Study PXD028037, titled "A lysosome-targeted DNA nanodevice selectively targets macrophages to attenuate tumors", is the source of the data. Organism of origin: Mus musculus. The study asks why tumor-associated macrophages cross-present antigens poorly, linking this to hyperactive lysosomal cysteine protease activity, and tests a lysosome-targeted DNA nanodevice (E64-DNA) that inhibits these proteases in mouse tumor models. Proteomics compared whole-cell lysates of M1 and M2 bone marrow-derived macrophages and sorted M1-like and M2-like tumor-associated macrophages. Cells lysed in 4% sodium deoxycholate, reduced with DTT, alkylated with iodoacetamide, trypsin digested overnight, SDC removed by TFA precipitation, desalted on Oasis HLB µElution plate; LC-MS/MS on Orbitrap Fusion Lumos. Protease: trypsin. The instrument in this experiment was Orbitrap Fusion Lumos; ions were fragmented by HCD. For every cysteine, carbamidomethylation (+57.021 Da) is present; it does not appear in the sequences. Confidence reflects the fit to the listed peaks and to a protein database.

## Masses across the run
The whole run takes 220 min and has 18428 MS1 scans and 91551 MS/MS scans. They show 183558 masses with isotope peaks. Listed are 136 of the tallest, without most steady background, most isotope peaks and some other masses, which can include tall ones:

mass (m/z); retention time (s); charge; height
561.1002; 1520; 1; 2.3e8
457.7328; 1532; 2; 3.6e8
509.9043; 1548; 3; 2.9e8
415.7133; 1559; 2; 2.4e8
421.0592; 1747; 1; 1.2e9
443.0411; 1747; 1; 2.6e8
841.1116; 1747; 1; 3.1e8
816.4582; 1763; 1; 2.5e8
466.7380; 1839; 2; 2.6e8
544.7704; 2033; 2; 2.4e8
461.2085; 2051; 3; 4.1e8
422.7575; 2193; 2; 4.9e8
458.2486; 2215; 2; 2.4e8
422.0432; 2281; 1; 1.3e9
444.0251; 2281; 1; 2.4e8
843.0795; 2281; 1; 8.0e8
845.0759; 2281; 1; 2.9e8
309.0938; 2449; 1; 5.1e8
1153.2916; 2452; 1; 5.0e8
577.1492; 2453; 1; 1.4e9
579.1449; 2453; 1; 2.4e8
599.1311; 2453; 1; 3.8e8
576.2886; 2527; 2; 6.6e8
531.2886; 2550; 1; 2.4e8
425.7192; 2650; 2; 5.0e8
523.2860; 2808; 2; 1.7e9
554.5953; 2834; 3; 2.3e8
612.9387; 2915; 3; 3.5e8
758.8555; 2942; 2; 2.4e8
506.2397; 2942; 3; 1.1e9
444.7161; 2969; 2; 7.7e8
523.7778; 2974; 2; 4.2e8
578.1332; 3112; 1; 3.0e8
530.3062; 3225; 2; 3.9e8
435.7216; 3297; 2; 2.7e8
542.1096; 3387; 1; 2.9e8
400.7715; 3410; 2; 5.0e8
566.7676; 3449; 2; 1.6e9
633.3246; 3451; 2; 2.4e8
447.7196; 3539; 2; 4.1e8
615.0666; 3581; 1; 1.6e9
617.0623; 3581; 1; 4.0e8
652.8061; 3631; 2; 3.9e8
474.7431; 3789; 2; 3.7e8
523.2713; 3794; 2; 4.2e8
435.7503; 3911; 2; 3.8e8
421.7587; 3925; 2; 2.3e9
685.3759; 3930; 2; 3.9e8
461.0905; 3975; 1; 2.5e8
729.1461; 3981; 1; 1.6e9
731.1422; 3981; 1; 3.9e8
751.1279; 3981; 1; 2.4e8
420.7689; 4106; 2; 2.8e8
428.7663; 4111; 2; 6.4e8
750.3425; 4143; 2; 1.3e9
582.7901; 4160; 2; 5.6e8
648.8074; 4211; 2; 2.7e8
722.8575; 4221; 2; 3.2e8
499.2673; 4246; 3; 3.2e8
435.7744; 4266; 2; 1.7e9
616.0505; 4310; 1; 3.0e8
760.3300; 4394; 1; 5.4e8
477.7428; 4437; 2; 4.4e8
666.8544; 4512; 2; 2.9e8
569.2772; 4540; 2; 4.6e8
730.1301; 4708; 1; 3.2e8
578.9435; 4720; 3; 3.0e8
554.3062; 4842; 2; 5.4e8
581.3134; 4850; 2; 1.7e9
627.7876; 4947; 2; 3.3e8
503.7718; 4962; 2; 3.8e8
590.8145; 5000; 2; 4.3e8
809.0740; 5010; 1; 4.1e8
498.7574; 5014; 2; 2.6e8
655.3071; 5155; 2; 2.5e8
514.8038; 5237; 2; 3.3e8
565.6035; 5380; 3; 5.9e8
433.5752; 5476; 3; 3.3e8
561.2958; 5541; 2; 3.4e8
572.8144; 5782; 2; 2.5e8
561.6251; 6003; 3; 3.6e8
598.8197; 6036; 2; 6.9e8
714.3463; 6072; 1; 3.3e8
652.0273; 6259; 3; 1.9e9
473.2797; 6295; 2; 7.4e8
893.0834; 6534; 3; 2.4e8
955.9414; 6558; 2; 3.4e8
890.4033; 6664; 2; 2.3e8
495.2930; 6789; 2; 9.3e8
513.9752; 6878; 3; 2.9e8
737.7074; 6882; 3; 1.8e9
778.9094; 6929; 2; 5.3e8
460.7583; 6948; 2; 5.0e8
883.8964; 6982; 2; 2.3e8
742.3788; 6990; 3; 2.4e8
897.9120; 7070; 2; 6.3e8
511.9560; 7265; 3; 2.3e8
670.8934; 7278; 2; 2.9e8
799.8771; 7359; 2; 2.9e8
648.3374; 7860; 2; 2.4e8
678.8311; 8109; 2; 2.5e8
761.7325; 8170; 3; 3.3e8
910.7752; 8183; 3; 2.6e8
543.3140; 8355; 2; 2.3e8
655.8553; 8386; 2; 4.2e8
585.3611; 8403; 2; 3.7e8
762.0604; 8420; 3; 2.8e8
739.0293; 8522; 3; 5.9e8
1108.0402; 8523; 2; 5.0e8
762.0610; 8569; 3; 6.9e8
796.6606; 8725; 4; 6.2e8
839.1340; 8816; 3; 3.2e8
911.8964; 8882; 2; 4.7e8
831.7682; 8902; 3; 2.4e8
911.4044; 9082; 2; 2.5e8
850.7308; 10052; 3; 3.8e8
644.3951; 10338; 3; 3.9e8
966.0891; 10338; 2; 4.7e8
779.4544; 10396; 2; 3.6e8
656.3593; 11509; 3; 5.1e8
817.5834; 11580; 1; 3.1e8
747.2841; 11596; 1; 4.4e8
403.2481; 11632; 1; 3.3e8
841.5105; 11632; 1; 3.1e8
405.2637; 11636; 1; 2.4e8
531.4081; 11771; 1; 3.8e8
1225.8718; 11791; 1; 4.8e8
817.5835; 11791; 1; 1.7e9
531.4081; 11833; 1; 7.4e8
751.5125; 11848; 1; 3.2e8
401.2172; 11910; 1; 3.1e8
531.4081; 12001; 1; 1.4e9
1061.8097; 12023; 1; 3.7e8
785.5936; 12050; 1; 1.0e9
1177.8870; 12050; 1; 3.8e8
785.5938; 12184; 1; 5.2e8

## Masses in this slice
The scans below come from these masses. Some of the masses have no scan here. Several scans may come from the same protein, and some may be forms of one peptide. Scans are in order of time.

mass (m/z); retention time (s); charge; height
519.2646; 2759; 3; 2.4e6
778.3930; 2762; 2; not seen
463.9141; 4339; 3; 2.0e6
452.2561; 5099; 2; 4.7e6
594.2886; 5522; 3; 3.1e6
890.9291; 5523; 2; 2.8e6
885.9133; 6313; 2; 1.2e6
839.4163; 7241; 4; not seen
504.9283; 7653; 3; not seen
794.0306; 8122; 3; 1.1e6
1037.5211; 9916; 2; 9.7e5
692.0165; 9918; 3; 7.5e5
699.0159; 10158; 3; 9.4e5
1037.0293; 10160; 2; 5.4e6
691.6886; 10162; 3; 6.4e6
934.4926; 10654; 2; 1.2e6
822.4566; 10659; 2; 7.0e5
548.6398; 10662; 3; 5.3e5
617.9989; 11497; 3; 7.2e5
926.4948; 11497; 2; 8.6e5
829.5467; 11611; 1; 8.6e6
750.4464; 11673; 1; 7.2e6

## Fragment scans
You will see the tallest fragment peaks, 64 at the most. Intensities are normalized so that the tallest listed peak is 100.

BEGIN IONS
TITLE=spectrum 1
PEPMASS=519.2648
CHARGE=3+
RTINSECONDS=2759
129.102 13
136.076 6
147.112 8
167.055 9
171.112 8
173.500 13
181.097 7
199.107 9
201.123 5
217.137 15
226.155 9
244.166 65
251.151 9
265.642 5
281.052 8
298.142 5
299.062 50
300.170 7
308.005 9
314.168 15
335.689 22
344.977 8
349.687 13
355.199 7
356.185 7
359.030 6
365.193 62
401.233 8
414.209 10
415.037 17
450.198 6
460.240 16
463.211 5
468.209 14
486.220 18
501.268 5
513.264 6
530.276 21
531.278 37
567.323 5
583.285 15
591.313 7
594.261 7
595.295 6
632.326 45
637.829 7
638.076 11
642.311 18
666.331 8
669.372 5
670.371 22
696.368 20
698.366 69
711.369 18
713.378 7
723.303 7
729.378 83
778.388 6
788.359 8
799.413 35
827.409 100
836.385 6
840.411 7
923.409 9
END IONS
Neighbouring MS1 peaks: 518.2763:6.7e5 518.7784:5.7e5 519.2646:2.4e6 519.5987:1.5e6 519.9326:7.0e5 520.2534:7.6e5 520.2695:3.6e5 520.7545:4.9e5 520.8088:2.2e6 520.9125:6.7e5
Candidate sequences:
  MLREPAEPTASEPK	99%
From: PDZ and LIM domain protein 4 (Pdlim4, P70271)
Matched peaks: 147.112 y1, 244.166 y2, 460.240 y4, 531.278 y5, 632.326 y6, 729.378 y7, 365.193 y7²⁺, 401.233 b3, 201.123 b3²⁺, 530.276 b4, 265.642 b4²⁺, 314.168 b5²⁺, 698.366 b6, 349.687 b6²⁺, 827.409 b7, 414.209 b7²⁺, 129.102 y1-H2O, 226.155 y2-H2O, 355.199 y3-H2O, 356.185 y3-NH3, 711.369 y7-H2O, 840.411 y8-H2O, 583.285 b11-H2O²⁺, 217.137 a2, 670.371 a6, 799.413 a7, 778.388 precursor²⁺, 171.112 internal-PT-CO, 181.097 internal-PT-H2O, 199.107 internal-PT, 298.142 internal-EPA, 486.220 internal-PTASE

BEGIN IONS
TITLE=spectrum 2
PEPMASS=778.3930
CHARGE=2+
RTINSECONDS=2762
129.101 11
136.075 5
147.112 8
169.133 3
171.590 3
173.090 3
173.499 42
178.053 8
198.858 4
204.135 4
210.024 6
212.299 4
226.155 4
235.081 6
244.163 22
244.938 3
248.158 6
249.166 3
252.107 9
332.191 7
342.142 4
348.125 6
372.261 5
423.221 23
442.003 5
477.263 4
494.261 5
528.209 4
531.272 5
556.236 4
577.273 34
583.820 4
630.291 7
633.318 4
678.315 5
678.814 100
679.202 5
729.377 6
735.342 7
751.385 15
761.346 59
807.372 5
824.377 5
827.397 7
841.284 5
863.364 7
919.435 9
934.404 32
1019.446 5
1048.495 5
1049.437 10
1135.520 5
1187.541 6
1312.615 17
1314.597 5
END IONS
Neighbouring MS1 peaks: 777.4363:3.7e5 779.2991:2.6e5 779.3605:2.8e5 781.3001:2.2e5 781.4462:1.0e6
The same neutral mass as scan 1, at another charge and at about the same time. The peaks in common include that scan's b7, y1, y2, y5 and y7.
Candidate sequences:
  MLREPAEPTASEPK	90%
From: PDZ and LIM domain protein 4 (Pdlim4, P70271)
Matched peaks: 147.112 y1, 244.163 y2, 531.272 y5, 729.377 y7, 827.397 b7, 1312.615 b12, 129.101 y1-H2O, 226.155 y2-H2O

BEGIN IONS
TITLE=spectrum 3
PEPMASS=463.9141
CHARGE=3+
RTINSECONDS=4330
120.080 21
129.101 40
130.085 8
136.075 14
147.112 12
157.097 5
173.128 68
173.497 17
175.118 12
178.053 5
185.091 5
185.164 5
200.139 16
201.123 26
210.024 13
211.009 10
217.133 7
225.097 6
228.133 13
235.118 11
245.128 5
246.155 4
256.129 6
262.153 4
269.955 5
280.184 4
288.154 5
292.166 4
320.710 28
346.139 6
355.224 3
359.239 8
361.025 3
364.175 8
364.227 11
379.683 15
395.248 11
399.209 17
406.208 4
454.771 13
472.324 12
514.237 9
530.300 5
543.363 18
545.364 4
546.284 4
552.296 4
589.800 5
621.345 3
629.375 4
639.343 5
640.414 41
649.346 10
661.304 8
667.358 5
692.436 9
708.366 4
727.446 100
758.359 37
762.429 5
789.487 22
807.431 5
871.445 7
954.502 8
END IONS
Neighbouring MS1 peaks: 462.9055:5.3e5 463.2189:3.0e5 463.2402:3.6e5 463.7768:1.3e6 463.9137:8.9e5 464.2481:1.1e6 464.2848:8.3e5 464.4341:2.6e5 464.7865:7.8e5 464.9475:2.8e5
Candidate sequences:
  YKNILPFDHSR	99%
From: Tyrosine-protein phosphatase non-receptor type 6 (Ptpn6, P29351)
Matched peaks: 175.118 y1, 262.153 y2, 399.209 y3, 514.237 y4, 661.304 y5, 758.359 y6, 379.683 y6²⁺, 871.445 y7, 292.166 b2, 406.208 b3, 245.128 y2-NH3, 120.080 immonium F, 136.075 immonium Y
Likely also present: HPFLTALK (2+), giving 147.112 y1, 235.118 b2, 545.364 y5, 667.358 b6, 692.436 y6, 789.487 y7

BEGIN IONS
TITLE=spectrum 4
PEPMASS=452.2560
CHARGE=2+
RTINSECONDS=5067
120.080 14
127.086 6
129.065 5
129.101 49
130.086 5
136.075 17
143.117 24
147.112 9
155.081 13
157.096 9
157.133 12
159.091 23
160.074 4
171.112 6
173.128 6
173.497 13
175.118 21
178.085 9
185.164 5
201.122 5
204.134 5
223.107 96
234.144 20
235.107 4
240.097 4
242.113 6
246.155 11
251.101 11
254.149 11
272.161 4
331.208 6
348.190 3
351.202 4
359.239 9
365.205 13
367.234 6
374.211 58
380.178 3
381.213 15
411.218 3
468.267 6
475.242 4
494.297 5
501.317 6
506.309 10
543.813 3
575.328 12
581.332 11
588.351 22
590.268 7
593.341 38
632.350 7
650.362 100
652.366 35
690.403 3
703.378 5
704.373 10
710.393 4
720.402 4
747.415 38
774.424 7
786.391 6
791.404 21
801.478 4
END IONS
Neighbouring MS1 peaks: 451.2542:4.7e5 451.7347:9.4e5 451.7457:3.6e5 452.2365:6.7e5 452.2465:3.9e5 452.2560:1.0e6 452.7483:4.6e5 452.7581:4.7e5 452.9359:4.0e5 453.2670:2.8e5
Candidate sequences:
  GVPGSFLAR	99%
From: Tyrosine-protein phosphatase non-receptor type 6 (Ptpn6, P29351)
Matched peaks: 175.118 y1, 246.155 y2, 359.239 y3, 506.309 y4, 593.341 y5, 650.362 y6, 747.415 y7, 374.211 y7²⁺, 157.096 b2, 254.149 b3, 575.328 y5-H2O, 632.350 y6-H2O, 365.205 y7-H2O²⁺, 129.101 a2, 127.086 internal-PG-CO, 155.081 internal-PG, 235.107 internal-SF, 242.113 internal-PGS, 348.190 internal-SFL, 120.080 immonium F

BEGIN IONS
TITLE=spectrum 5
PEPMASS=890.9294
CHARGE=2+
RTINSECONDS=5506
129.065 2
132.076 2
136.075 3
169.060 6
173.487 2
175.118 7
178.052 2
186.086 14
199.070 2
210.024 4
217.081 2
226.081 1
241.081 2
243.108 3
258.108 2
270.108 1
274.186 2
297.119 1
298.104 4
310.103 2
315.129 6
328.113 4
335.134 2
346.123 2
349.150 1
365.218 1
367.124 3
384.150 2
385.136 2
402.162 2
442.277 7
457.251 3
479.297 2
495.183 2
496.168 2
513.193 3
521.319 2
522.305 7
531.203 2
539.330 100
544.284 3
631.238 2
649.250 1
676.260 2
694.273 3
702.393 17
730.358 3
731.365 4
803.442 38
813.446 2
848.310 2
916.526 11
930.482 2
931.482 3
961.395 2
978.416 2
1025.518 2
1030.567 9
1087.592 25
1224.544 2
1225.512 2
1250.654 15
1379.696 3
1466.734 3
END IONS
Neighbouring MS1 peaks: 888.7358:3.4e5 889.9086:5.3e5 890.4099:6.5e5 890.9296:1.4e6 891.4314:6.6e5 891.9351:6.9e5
Candidate sequences:
  GQESEYGNITYPPAVR	99%
From: Tyrosine-protein phosphatase non-receptor type 6 (Ptpn6, P29351)
Matched peaks: 175.118 y1, 274.186 y2, 442.277 y4, 539.330 y5, 702.393 y6, 803.442 y7, 916.526 y8, 1030.567 y9, 1087.592 y10, 1250.654 y11, 1379.696 y12, 1466.734 y13, 186.086 b2, 315.129 b3, 402.162 b4, 531.203 b5, 694.273 b6, 978.416 b9, 522.305 y5-NH3, 169.060 b2-NH3, 297.119 b3-H2O, 298.104 b3-NH3, 384.150 b4-H2O, 385.136 b4-NH3, 513.193 b5-H2O, 676.260 b6-H2O, 848.310 b8-NH3, 961.395 b9-NH3, 1225.512 b11-NH3, 199.070 internal-ES-H2O, 217.081 internal-ES, 258.108 internal-QE, 328.113 internal-ESE-H2O, 335.134 internal-YGN, 346.123 internal-ESE, 365.218 internal-PPAV, 136.075 immonium Y
Likely also present: NQYDNDVTVWSPQGR (2+), giving 243.108 b2, 457.251 y4, 544.284 y5, 730.358 y6, 930.482 y8

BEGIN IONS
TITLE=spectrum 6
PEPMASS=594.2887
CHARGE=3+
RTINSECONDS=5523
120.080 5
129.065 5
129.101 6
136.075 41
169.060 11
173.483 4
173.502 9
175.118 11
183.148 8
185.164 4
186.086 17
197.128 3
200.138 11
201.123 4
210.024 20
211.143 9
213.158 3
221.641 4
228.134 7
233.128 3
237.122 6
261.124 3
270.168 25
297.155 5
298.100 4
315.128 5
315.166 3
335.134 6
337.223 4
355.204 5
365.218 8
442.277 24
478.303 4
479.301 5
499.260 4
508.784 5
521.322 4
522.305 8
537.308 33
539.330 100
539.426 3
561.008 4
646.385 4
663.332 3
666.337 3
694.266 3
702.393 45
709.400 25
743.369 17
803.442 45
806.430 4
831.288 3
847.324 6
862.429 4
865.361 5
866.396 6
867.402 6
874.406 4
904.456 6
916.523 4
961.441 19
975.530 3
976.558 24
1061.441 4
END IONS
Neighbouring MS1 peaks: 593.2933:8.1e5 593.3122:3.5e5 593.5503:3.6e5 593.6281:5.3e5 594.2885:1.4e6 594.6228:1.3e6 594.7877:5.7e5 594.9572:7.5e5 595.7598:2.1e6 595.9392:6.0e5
Same neutral mass as scan 5, at another charge and at about the same time. Recurring here: scan 5's b3, b6, y1, y4, y5, y6, y7 and y8.
Candidate sequences:
  GQESEYGNITYPPAVR	99%
From: Tyrosine-protein phosphatase non-receptor type 6 (Ptpn6, P29351)
Matched peaks: 175.118 y1, 442.277 y4, 221.641 y4²⁺, 539.330 y5, 270.168 y5²⁺, 702.393 y6, 803.442 y7, 916.523 y8, 862.429 y15²⁺, 186.086 b2, 315.128 b3, 694.266 b6, 522.305 y5-NH3, 169.060 b2-NH3, 298.100 b3-NH3, 847.324 b8-H2O, 1061.441 b10-H2O, 200.138 internal-NI-CO, 228.134 internal-NI, 233.128 internal-YP-CO, 261.124 internal-YP, 335.134 internal-YGN, 365.218 internal-PPAV, 136.075 immonium Y

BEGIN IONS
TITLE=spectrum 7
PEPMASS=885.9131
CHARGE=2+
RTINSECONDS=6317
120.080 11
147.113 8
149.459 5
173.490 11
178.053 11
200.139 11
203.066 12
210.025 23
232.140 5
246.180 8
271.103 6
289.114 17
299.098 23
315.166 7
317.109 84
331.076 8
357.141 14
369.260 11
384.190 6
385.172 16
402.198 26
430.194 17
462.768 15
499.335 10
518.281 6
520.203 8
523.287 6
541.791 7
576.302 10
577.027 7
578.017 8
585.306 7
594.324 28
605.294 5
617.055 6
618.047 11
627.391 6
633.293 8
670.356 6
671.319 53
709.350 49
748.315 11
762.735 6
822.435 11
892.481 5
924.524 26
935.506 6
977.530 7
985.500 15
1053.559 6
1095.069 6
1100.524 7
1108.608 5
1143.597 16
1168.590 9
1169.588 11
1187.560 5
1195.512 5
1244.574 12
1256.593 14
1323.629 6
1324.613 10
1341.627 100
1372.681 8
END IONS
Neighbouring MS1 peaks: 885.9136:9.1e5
Candidate sequences:
  DSNIPGSDYIN(+0.98)ANYVK	99%
From: Tyrosine-protein phosphatase non-receptor type 6 (Ptpn6, P29351)
Matched peaks: 147.113 y1, 246.180 y2, 523.287 y4, 594.324 y5, 709.350 y6, 822.435 y7, 985.500 y8, 1100.524 y9, 1187.560 y10, 1244.574 y11, 1341.627 y12, 671.319 y12²⁺, 203.066 b2, 317.109 b3, 430.194 b4, 1323.629 y12-H2O, 1324.613 y12-NH3, 299.098 b3-H2O, 289.114 a3, 402.198 a4, 315.166 internal-SNI, 357.141 internal-PGSD, 520.203 internal-PGSDY

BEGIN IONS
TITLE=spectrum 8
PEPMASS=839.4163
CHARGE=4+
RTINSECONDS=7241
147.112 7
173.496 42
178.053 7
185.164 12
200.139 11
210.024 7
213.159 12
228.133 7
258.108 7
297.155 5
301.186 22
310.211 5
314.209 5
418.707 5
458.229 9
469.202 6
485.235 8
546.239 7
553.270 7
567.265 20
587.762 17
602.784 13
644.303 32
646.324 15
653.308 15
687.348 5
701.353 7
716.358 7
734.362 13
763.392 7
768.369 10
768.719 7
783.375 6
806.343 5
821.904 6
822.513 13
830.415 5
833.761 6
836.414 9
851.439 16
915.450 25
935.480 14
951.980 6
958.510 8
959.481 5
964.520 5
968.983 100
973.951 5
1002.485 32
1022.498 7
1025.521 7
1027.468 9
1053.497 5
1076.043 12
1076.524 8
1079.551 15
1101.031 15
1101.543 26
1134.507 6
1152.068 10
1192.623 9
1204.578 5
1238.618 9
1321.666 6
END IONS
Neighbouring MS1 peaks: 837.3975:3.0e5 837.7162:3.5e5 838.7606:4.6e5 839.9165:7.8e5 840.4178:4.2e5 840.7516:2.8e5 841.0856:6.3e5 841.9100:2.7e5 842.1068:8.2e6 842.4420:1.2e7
Candidate sequences:
  LPVPHN(+0.98)GSSNEATLPAQMSALHVSPPTSADTAR	70%
  LPVPHNGSSN(+0.98)EATLPAQMSALHVSPPTSADTAR	10%
  anything else	20%
The peaks do not settle the modification site.
From: PDZ and LIM domain protein 4 (Pdlim4, P70271), if the peptide is right
Matched peaks (first sequence): 915.450 y9, 458.229 y9²⁺, 1002.485 y10, 1101.543 y11, 1238.618 y12, 968.983 y19²⁺, 646.324 y19³⁺, 1025.521 y20²⁺, 1076.043 y21²⁺, 310.211 b3, 567.265 b11²⁺, 602.784 b12²⁺, 653.308 b13²⁺, 644.303 b13-H2O²⁺, 297.155 internal-PAQ

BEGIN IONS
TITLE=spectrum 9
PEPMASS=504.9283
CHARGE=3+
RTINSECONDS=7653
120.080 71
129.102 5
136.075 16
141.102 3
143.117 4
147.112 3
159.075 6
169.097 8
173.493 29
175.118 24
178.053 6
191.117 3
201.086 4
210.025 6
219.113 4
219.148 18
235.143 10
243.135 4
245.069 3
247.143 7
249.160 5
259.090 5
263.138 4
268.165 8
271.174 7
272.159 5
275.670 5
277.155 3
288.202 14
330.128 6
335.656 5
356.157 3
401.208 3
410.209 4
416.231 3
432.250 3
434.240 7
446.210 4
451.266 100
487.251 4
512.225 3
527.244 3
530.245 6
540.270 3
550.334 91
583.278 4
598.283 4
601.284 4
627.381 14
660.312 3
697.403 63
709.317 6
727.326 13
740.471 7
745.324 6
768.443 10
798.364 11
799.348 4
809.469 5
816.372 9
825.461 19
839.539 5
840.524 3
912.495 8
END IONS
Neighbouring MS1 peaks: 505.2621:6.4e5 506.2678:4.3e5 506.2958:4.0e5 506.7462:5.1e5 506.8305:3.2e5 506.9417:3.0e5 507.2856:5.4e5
Candidate sequences:
  TGIEEASGAFVYLR	99%
From: Tyrosine-protein phosphatase non-receptor type 6 (Ptpn6, P29351)
Matched peaks: 175.118 y1, 288.202 y2, 451.266 y3, 550.334 y4, 275.670 y4²⁺, 697.403 y5, 768.443 y6, 825.461 y7, 912.495 y8, 159.075 b2, 272.159 b3, 401.208 b4, 530.245 b5, 601.284 b6, 745.324 b8, 816.372 b9, 271.174 y2-NH3, 434.240 y3-NH3, 583.278 b6-H2O, 727.326 b8-H2O, 798.364 b9-H2O, 191.117 internal-AF-CO, 201.086 internal-EA, 219.113 internal-AF, 219.148 internal-FV-CO, 235.143 internal-VY-CO, 243.135 internal-IE, 247.143 internal-FV, 249.160 internal-YL-CO, 259.090 internal-EE, 263.138 internal-VY, 277.155 internal-YL, 330.128 internal-EEA, 410.209 internal-FVY, 120.080 immonium F, 136.075 immonium Y

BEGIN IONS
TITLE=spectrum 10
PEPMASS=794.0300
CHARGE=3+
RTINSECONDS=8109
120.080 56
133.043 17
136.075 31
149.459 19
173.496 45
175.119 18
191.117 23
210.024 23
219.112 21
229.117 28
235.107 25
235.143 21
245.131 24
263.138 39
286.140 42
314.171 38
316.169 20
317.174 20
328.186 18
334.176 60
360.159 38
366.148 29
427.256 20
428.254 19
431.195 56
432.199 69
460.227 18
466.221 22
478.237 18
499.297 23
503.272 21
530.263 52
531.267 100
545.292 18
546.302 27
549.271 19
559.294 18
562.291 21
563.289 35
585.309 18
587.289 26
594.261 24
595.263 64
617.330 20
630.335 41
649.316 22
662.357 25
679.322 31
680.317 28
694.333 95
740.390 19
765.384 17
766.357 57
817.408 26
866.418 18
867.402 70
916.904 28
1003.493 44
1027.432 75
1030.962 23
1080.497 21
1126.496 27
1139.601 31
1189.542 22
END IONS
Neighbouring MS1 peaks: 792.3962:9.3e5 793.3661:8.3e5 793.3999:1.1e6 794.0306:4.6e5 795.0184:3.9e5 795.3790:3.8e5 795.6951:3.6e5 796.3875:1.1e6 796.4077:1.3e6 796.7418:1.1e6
Candidate sequences:
  GPTYVNMTVGSFVCTSCSGSLR	90%
From: Arf-GAP domain and FG repeat-containing protein 1 (Agfg1, Q8K2K6)
Matched peaks: 175.119 y1, 679.322 y6, 766.357 y7, 867.402 y8, 1027.432 y9, 1126.496 y10, 120.080 immonium F, 133.043 immonium C(cam), 136.075 immonium Y

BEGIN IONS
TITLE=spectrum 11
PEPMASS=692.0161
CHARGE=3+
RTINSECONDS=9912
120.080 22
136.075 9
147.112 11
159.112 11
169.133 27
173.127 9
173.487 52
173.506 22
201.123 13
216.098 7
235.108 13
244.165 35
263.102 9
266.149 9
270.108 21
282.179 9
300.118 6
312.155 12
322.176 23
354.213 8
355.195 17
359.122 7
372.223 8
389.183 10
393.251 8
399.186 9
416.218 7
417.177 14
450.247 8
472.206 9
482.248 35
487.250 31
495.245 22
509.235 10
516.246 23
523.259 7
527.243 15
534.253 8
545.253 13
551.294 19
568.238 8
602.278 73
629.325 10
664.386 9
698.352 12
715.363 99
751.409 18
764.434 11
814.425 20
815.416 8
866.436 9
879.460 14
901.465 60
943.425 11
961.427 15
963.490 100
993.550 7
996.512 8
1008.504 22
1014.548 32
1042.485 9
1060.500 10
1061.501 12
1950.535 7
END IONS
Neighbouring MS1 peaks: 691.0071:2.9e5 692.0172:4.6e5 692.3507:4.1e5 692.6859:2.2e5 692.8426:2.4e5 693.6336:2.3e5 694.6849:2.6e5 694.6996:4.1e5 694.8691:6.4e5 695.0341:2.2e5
Candidate sequences:
  ESLSQPGDFVLSVLN(+0.98)DQPK	99%
From: Tyrosine-protein phosphatase non-receptor type 6 (Ptpn6, P29351)
Matched peaks: 147.112 y1, 244.165 y2, 372.223 y3, 487.250 y4, 602.278 y5, 715.363 y6, 814.425 y7, 901.465 y8, 1014.548 y9, 545.253 b5, 961.427 b9, 1060.500 b10, 354.213 y3-H2O, 355.195 y3-NH3, 312.155 b3-H2O, 399.186 b4-H2O, 527.243 b5-H2O, 943.425 b9-H2O, 1042.485 b10-H2O, 173.127 internal-SL-CO, 201.123 internal-SL, 216.098 internal-SQ, 235.108 internal-DF-CO, 263.102 internal-DF, 270.108 internal-PGD, 359.122 internal-N(+0.98)DQ, 417.177 internal-PGDF, 472.206 internal-LN(+0.98)DQ, 516.246 internal-PGDFV, 629.325 internal-PGDFVL, 120.080 immonium F, 1061.501 b10+i

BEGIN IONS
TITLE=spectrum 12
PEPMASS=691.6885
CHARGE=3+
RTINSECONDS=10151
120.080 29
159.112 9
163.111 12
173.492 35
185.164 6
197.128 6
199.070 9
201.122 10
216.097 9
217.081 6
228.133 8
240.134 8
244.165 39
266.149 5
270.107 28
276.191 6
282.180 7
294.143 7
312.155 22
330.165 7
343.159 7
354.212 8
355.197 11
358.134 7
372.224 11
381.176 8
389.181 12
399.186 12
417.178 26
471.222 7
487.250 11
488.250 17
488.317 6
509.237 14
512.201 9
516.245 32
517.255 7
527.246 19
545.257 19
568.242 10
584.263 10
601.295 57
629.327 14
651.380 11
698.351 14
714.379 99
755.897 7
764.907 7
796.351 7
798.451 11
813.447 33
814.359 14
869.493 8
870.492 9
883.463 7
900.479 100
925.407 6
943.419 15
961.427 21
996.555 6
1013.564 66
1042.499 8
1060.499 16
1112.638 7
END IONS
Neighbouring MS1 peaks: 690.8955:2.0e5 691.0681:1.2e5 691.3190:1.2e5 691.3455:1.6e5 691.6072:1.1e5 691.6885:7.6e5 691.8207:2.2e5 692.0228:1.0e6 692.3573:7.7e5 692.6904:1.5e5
Against scan 11, this peptide measures about 0.98 Da lighter. Recurring here: that scan's b5, b9, b10, y2, y3 and y4. Moved by the same mass: scan 11's y5 to 601.295, y6 to 714.379, y7 to 813.447, y8 to 900.479, y9 to 1013.564.
Candidate sequences:
  ESLSQPGDFVLSVLNDQPK	99%
From: Tyrosine-protein phosphatase non-receptor type 6 (Ptpn6, P29351)
Matched peaks: 244.165 y2, 372.224 y3, 487.250 y4, 601.295 y5, 714.379 y6, 813.447 y7, 900.479 y8, 1013.564 y9, 1112.638 y10, 764.907 y14²⁺, 217.081 b2, 330.165 b3, 545.257 b5, 814.359 b8, 961.427 b9, 1060.499 b10, 354.212 y3-H2O, 355.197 y3-NH3, 584.263 y5-NH3, 755.897 y14-H2O²⁺, 199.070 b2-H2O, 312.155 b3-H2O, 399.186 b4-H2O, 527.246 b5-H2O, 796.351 b8-H2O, 943.419 b9-H2O, 201.122 internal-SL, 216.097 internal-SQ, 228.133 internal-LN, 270.107 internal-PGD, 343.159 internal-LND, 358.134 internal-NDQ, 417.178 internal-PGDF, 471.222 internal-LNDQ, 516.245 internal-PGDFV, 629.327 internal-PGDFVL, 120.080 immonium F

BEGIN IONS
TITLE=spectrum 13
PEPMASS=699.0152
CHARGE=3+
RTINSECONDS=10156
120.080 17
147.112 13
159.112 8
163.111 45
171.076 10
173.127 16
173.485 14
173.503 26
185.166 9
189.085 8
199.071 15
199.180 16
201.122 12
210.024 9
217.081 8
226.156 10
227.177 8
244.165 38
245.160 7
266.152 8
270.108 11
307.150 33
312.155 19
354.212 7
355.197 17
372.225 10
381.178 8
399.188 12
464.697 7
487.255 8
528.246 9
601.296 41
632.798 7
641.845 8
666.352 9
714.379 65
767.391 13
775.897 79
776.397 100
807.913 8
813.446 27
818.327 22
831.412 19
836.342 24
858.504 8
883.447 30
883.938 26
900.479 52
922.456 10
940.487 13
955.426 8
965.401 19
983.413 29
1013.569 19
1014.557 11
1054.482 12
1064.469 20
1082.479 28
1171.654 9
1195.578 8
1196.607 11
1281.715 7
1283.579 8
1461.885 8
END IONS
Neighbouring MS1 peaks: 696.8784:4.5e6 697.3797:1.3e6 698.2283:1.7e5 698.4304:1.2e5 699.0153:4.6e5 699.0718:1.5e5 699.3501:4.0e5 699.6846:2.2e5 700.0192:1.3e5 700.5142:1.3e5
Relative to scan 12, this peptide measures about 21.98 Da heavier. Shared peaks include that scan's y2, y3, y4, y5, y6, y7, y8 and y9. Moved by the same mass, divided by the ion's charge: scan 12's b8 to 836.342, b9 to 983.413, b10 to 1082.479, y14²⁺ to 775.897.
Candidate sequences:
  ESLSQPGDFVLSVLNDQPK, carrying a sodium ion in place of a proton (+21.982 Da) at an undetermined site	90%
From: Tyrosine-protein phosphatase non-receptor type 6 (Ptpn6, P29351)
Matched peaks: 147.112 y1, 244.165 y2, 372.225 y3, 487.255 y4, 601.296 y5, 714.379 y6, 813.446 y7, 900.479 y8, 1013.569 y9, 775.897 y14²⁺, 883.447 y16²⁺, 217.081 b2, 836.342 b8, 983.413 b9, 1082.479 b10, 1195.578 b11, 226.156 y2-H2O, 354.212 y3-H2O, 355.197 y3-NH3, 767.391 y14-NH3²⁺, 831.412 y15-NH3²⁺, 199.071 b2-H2O, 312.155 b3-H2O, 399.188 b4-H2O, 818.327 b8-H2O, 965.401 b9-H2O, 1064.469 b10-H2O, 189.085 a2, 1054.482 a10, 173.127 internal-SL-CO, 201.122 internal-SL, 120.080 immonium F, 776.397 y14²⁺+i

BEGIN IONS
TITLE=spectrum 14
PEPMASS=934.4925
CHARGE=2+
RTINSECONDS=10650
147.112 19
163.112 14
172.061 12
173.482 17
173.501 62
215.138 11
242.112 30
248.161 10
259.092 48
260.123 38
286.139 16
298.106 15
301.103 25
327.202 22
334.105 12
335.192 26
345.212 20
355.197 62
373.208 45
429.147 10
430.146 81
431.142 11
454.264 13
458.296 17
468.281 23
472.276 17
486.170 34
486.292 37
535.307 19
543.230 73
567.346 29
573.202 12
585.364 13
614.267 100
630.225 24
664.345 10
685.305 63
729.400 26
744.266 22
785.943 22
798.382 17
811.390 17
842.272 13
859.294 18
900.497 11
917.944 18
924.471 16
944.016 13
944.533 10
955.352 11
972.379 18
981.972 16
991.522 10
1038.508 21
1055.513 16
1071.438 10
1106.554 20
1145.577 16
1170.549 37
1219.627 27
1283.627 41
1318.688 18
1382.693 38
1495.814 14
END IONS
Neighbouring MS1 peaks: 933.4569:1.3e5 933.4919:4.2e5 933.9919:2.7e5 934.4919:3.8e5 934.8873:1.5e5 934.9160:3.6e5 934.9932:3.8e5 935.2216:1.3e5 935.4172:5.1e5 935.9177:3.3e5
Candidate sequences:
  TGTIIVIDMLM(+15.99)ESISTK	99%
From: Tyrosine-protein phosphatase non-receptor type 6 (Ptpn6, P29351)
Matched peaks: 147.112 y1, 248.161 y2, 335.192 y3, 535.307 y5, 664.345 y6, 811.390 y7, 924.471 y8, 1055.513 y9, 1170.549 y10, 1283.627 y11, 1382.693 y12, 260.123 b3, 373.208 b4, 486.292 b5, 585.364 b6, 1219.627 y11-CH4SO, 1318.688 y12-CH4SO, 242.112 b3-H2O, 355.197 b4-H2O, 468.281 b5-H2O, 567.346 b6-H2O, 345.212 a4, 458.296 a5

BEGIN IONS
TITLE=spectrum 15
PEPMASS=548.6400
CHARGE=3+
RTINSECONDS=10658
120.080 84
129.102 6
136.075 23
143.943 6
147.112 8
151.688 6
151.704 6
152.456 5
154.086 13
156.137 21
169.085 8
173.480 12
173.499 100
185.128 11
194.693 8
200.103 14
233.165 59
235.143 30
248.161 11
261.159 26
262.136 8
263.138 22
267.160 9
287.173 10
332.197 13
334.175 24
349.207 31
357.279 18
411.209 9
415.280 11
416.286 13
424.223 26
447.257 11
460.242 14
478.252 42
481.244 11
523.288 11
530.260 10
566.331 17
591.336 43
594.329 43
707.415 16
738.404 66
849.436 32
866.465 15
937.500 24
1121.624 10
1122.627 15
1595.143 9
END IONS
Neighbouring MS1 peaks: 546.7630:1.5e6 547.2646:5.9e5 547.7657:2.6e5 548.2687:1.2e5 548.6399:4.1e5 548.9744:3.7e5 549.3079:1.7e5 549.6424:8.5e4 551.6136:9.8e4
Candidate sequences:
  FIYVAIAQFIETTK	99%
From: Tyrosine-protein phosphatase non-receptor type 6 (Ptpn6, P29351)
Matched peaks: 147.112 y1, 248.161 y2, 349.207 y3, 478.252 y4, 591.336 y5, 738.404 y6, 866.465 y7, 937.500 y8, 1121.624 y10, 261.159 b2, 424.223 b3, 523.288 b4, 594.329 b5, 707.415 b6, 129.102 y1-H2O, 460.242 y4-H2O, 849.436 y7-NH3, 233.165 a2, 566.331 a5, 185.128 internal-AI, 200.103 internal-AQ, 235.143 internal-YV-CO, 263.138 internal-YV, 334.175 internal-YVA, 120.080 immonium F, 136.075 immonium Y

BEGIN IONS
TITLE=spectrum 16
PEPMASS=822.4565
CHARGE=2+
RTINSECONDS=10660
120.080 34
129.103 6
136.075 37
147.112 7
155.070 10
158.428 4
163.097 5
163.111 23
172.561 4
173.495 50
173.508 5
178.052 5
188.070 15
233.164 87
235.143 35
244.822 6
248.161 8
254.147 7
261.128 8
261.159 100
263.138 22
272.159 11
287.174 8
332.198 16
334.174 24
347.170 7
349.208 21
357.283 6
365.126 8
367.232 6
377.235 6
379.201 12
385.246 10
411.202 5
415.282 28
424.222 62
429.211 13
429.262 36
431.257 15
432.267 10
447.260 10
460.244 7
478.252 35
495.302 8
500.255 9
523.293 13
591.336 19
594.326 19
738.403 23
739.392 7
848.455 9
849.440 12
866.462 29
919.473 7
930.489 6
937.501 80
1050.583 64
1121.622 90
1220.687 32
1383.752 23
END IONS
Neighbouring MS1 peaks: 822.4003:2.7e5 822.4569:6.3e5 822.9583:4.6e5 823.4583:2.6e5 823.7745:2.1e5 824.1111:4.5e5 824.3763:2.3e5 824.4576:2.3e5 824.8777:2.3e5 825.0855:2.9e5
Same neutral mass as scan 15, at another charge and at about the same time. Shared peaks include scan 15's y2, y3, y4, y5, y6, y7, y8 and y10.
Candidate sequences:
  FIYVAIAQFIETTK	99%
From: Tyrosine-protein phosphatase non-receptor type 6 (Ptpn6, P29351)
Matched peaks: 147.112 y1, 248.161 y2, 349.208 y3, 478.252 y4, 591.336 y5, 738.403 y6, 866.462 y7, 937.501 y8, 1050.583 y9, 1121.622 y10, 1220.687 y11, 1383.752 y12, 261.159 b2, 424.222 b3, 523.293 b4, 594.326 b5, 129.103 y1-H2O, 460.244 y4-H2O, 848.455 y7-H2O, 849.440 y7-NH3, 233.164 a2, 235.143 internal-YV-CO, 263.138 internal-YV, 334.174 internal-YVA, 347.170 internal-AQF, 447.260 internal-IYVA, 120.080 immonium F, 136.075 immonium Y

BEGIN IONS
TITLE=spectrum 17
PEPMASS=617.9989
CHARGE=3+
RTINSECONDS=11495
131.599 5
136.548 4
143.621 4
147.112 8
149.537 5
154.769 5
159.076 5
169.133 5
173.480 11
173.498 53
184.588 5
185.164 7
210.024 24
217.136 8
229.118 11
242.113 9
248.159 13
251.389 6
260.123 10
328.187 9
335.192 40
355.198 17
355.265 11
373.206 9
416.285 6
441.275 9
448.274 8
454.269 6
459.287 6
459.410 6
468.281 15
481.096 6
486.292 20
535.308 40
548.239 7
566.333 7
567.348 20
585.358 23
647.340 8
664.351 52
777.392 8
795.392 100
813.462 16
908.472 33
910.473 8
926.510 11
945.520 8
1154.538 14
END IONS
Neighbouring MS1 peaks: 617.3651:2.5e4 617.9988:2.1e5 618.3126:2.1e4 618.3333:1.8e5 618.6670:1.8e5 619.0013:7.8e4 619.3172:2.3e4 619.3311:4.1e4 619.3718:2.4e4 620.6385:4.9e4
Against scan 14, the neutral mass is about 16.00 Da lighter. Recurring here: that scan's b4, b5, b6, y1, y2, y3, y5 and y6. Moved by the same mass: that scan's y7 to 795.392, y8 to 908.472, y10 to 1154.538.
Candidate sequences:
  TGTIIVIDMLMESISTK	99%
From: Tyrosine-protein phosphatase non-receptor type 6 (Ptpn6, P29351)
Matched peaks: 147.112 y1, 248.159 y2, 335.192 y3, 448.274 y4, 535.308 y5, 664.351 y6, 795.392 y7, 908.472 y8, 1154.538 y10, 159.076 b2, 260.123 b3, 373.206 b4, 486.292 b5, 585.358 b6, 813.462 b8, 242.113 b3-H2O, 355.198 b4-H2O, 468.281 b5-H2O, 567.348 b6-H2O, 926.510 b9-H2O, 229.118 internal-ID, 328.187 internal-VID

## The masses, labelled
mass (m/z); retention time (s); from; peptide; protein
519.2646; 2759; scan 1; MLREPAEPTASEPK; Pdlim4
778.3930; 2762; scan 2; MLREPAEPTASEPK; Pdlim4
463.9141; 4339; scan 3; YKNILPFDHSR; Ptpn6
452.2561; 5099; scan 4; GVPGSFLAR; Ptpn6
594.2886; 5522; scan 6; GQESEYGNITYPPAVR; Ptpn6
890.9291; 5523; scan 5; GQESEYGNITYPPAVR; Ptpn6
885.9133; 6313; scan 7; DSNIPGSDYIN(+0.98)ANYVK; Ptpn6
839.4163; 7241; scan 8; LPVPHN(+0.98)GSSNEATLPAQMSALHVSPPTSADTAR (uncertain); Pdlim4, if the peptide is right
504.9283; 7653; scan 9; TGIEEASGAFVYLR; Ptpn6
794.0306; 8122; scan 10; GPTYVNMTVGSFVCTSCSGSLR; Agfg1
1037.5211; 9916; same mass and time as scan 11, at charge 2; ESLSQPGDFVLSVLN(+0.98)DQPK; Ptpn6
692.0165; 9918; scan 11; ESLSQPGDFVLSVLN(+0.98)DQPK; Ptpn6
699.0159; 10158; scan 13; ESLSQPGDFVLSVLNDQPK and a sodium ion in place of a proton (+21.982 Da), position not fixed by the fragments; Ptpn6
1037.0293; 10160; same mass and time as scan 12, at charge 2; ESLSQPGDFVLSVLNDQPK; Ptpn6
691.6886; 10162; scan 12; ESLSQPGDFVLSVLNDQPK; Ptpn6
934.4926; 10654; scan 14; TGTIIVIDMLM(+15.99)ESISTK; Ptpn6
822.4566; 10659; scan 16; FIYVAIAQFIETTK; Ptpn6
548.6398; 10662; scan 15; FIYVAIAQFIETTK; Ptpn6
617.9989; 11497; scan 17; TGTIIVIDMLMESISTK; Ptpn6
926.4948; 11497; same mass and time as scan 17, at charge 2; TGTIIVIDMLMESISTK; Ptpn6
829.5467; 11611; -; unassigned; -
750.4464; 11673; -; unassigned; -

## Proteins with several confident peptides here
- Scans 3, 4, 5, 6, 7, 9, 11, 12, 13, 14, 15, 16 and 17: 8 peptides of Tyrosine-protein phosphatase non-receptor type 6 (Ptpn6, P29351). These scans cover residues 22-30, 137-155, 197-210, 276-286, 293-308, 460-476, 507-520 and 531-546 of its 595 residues.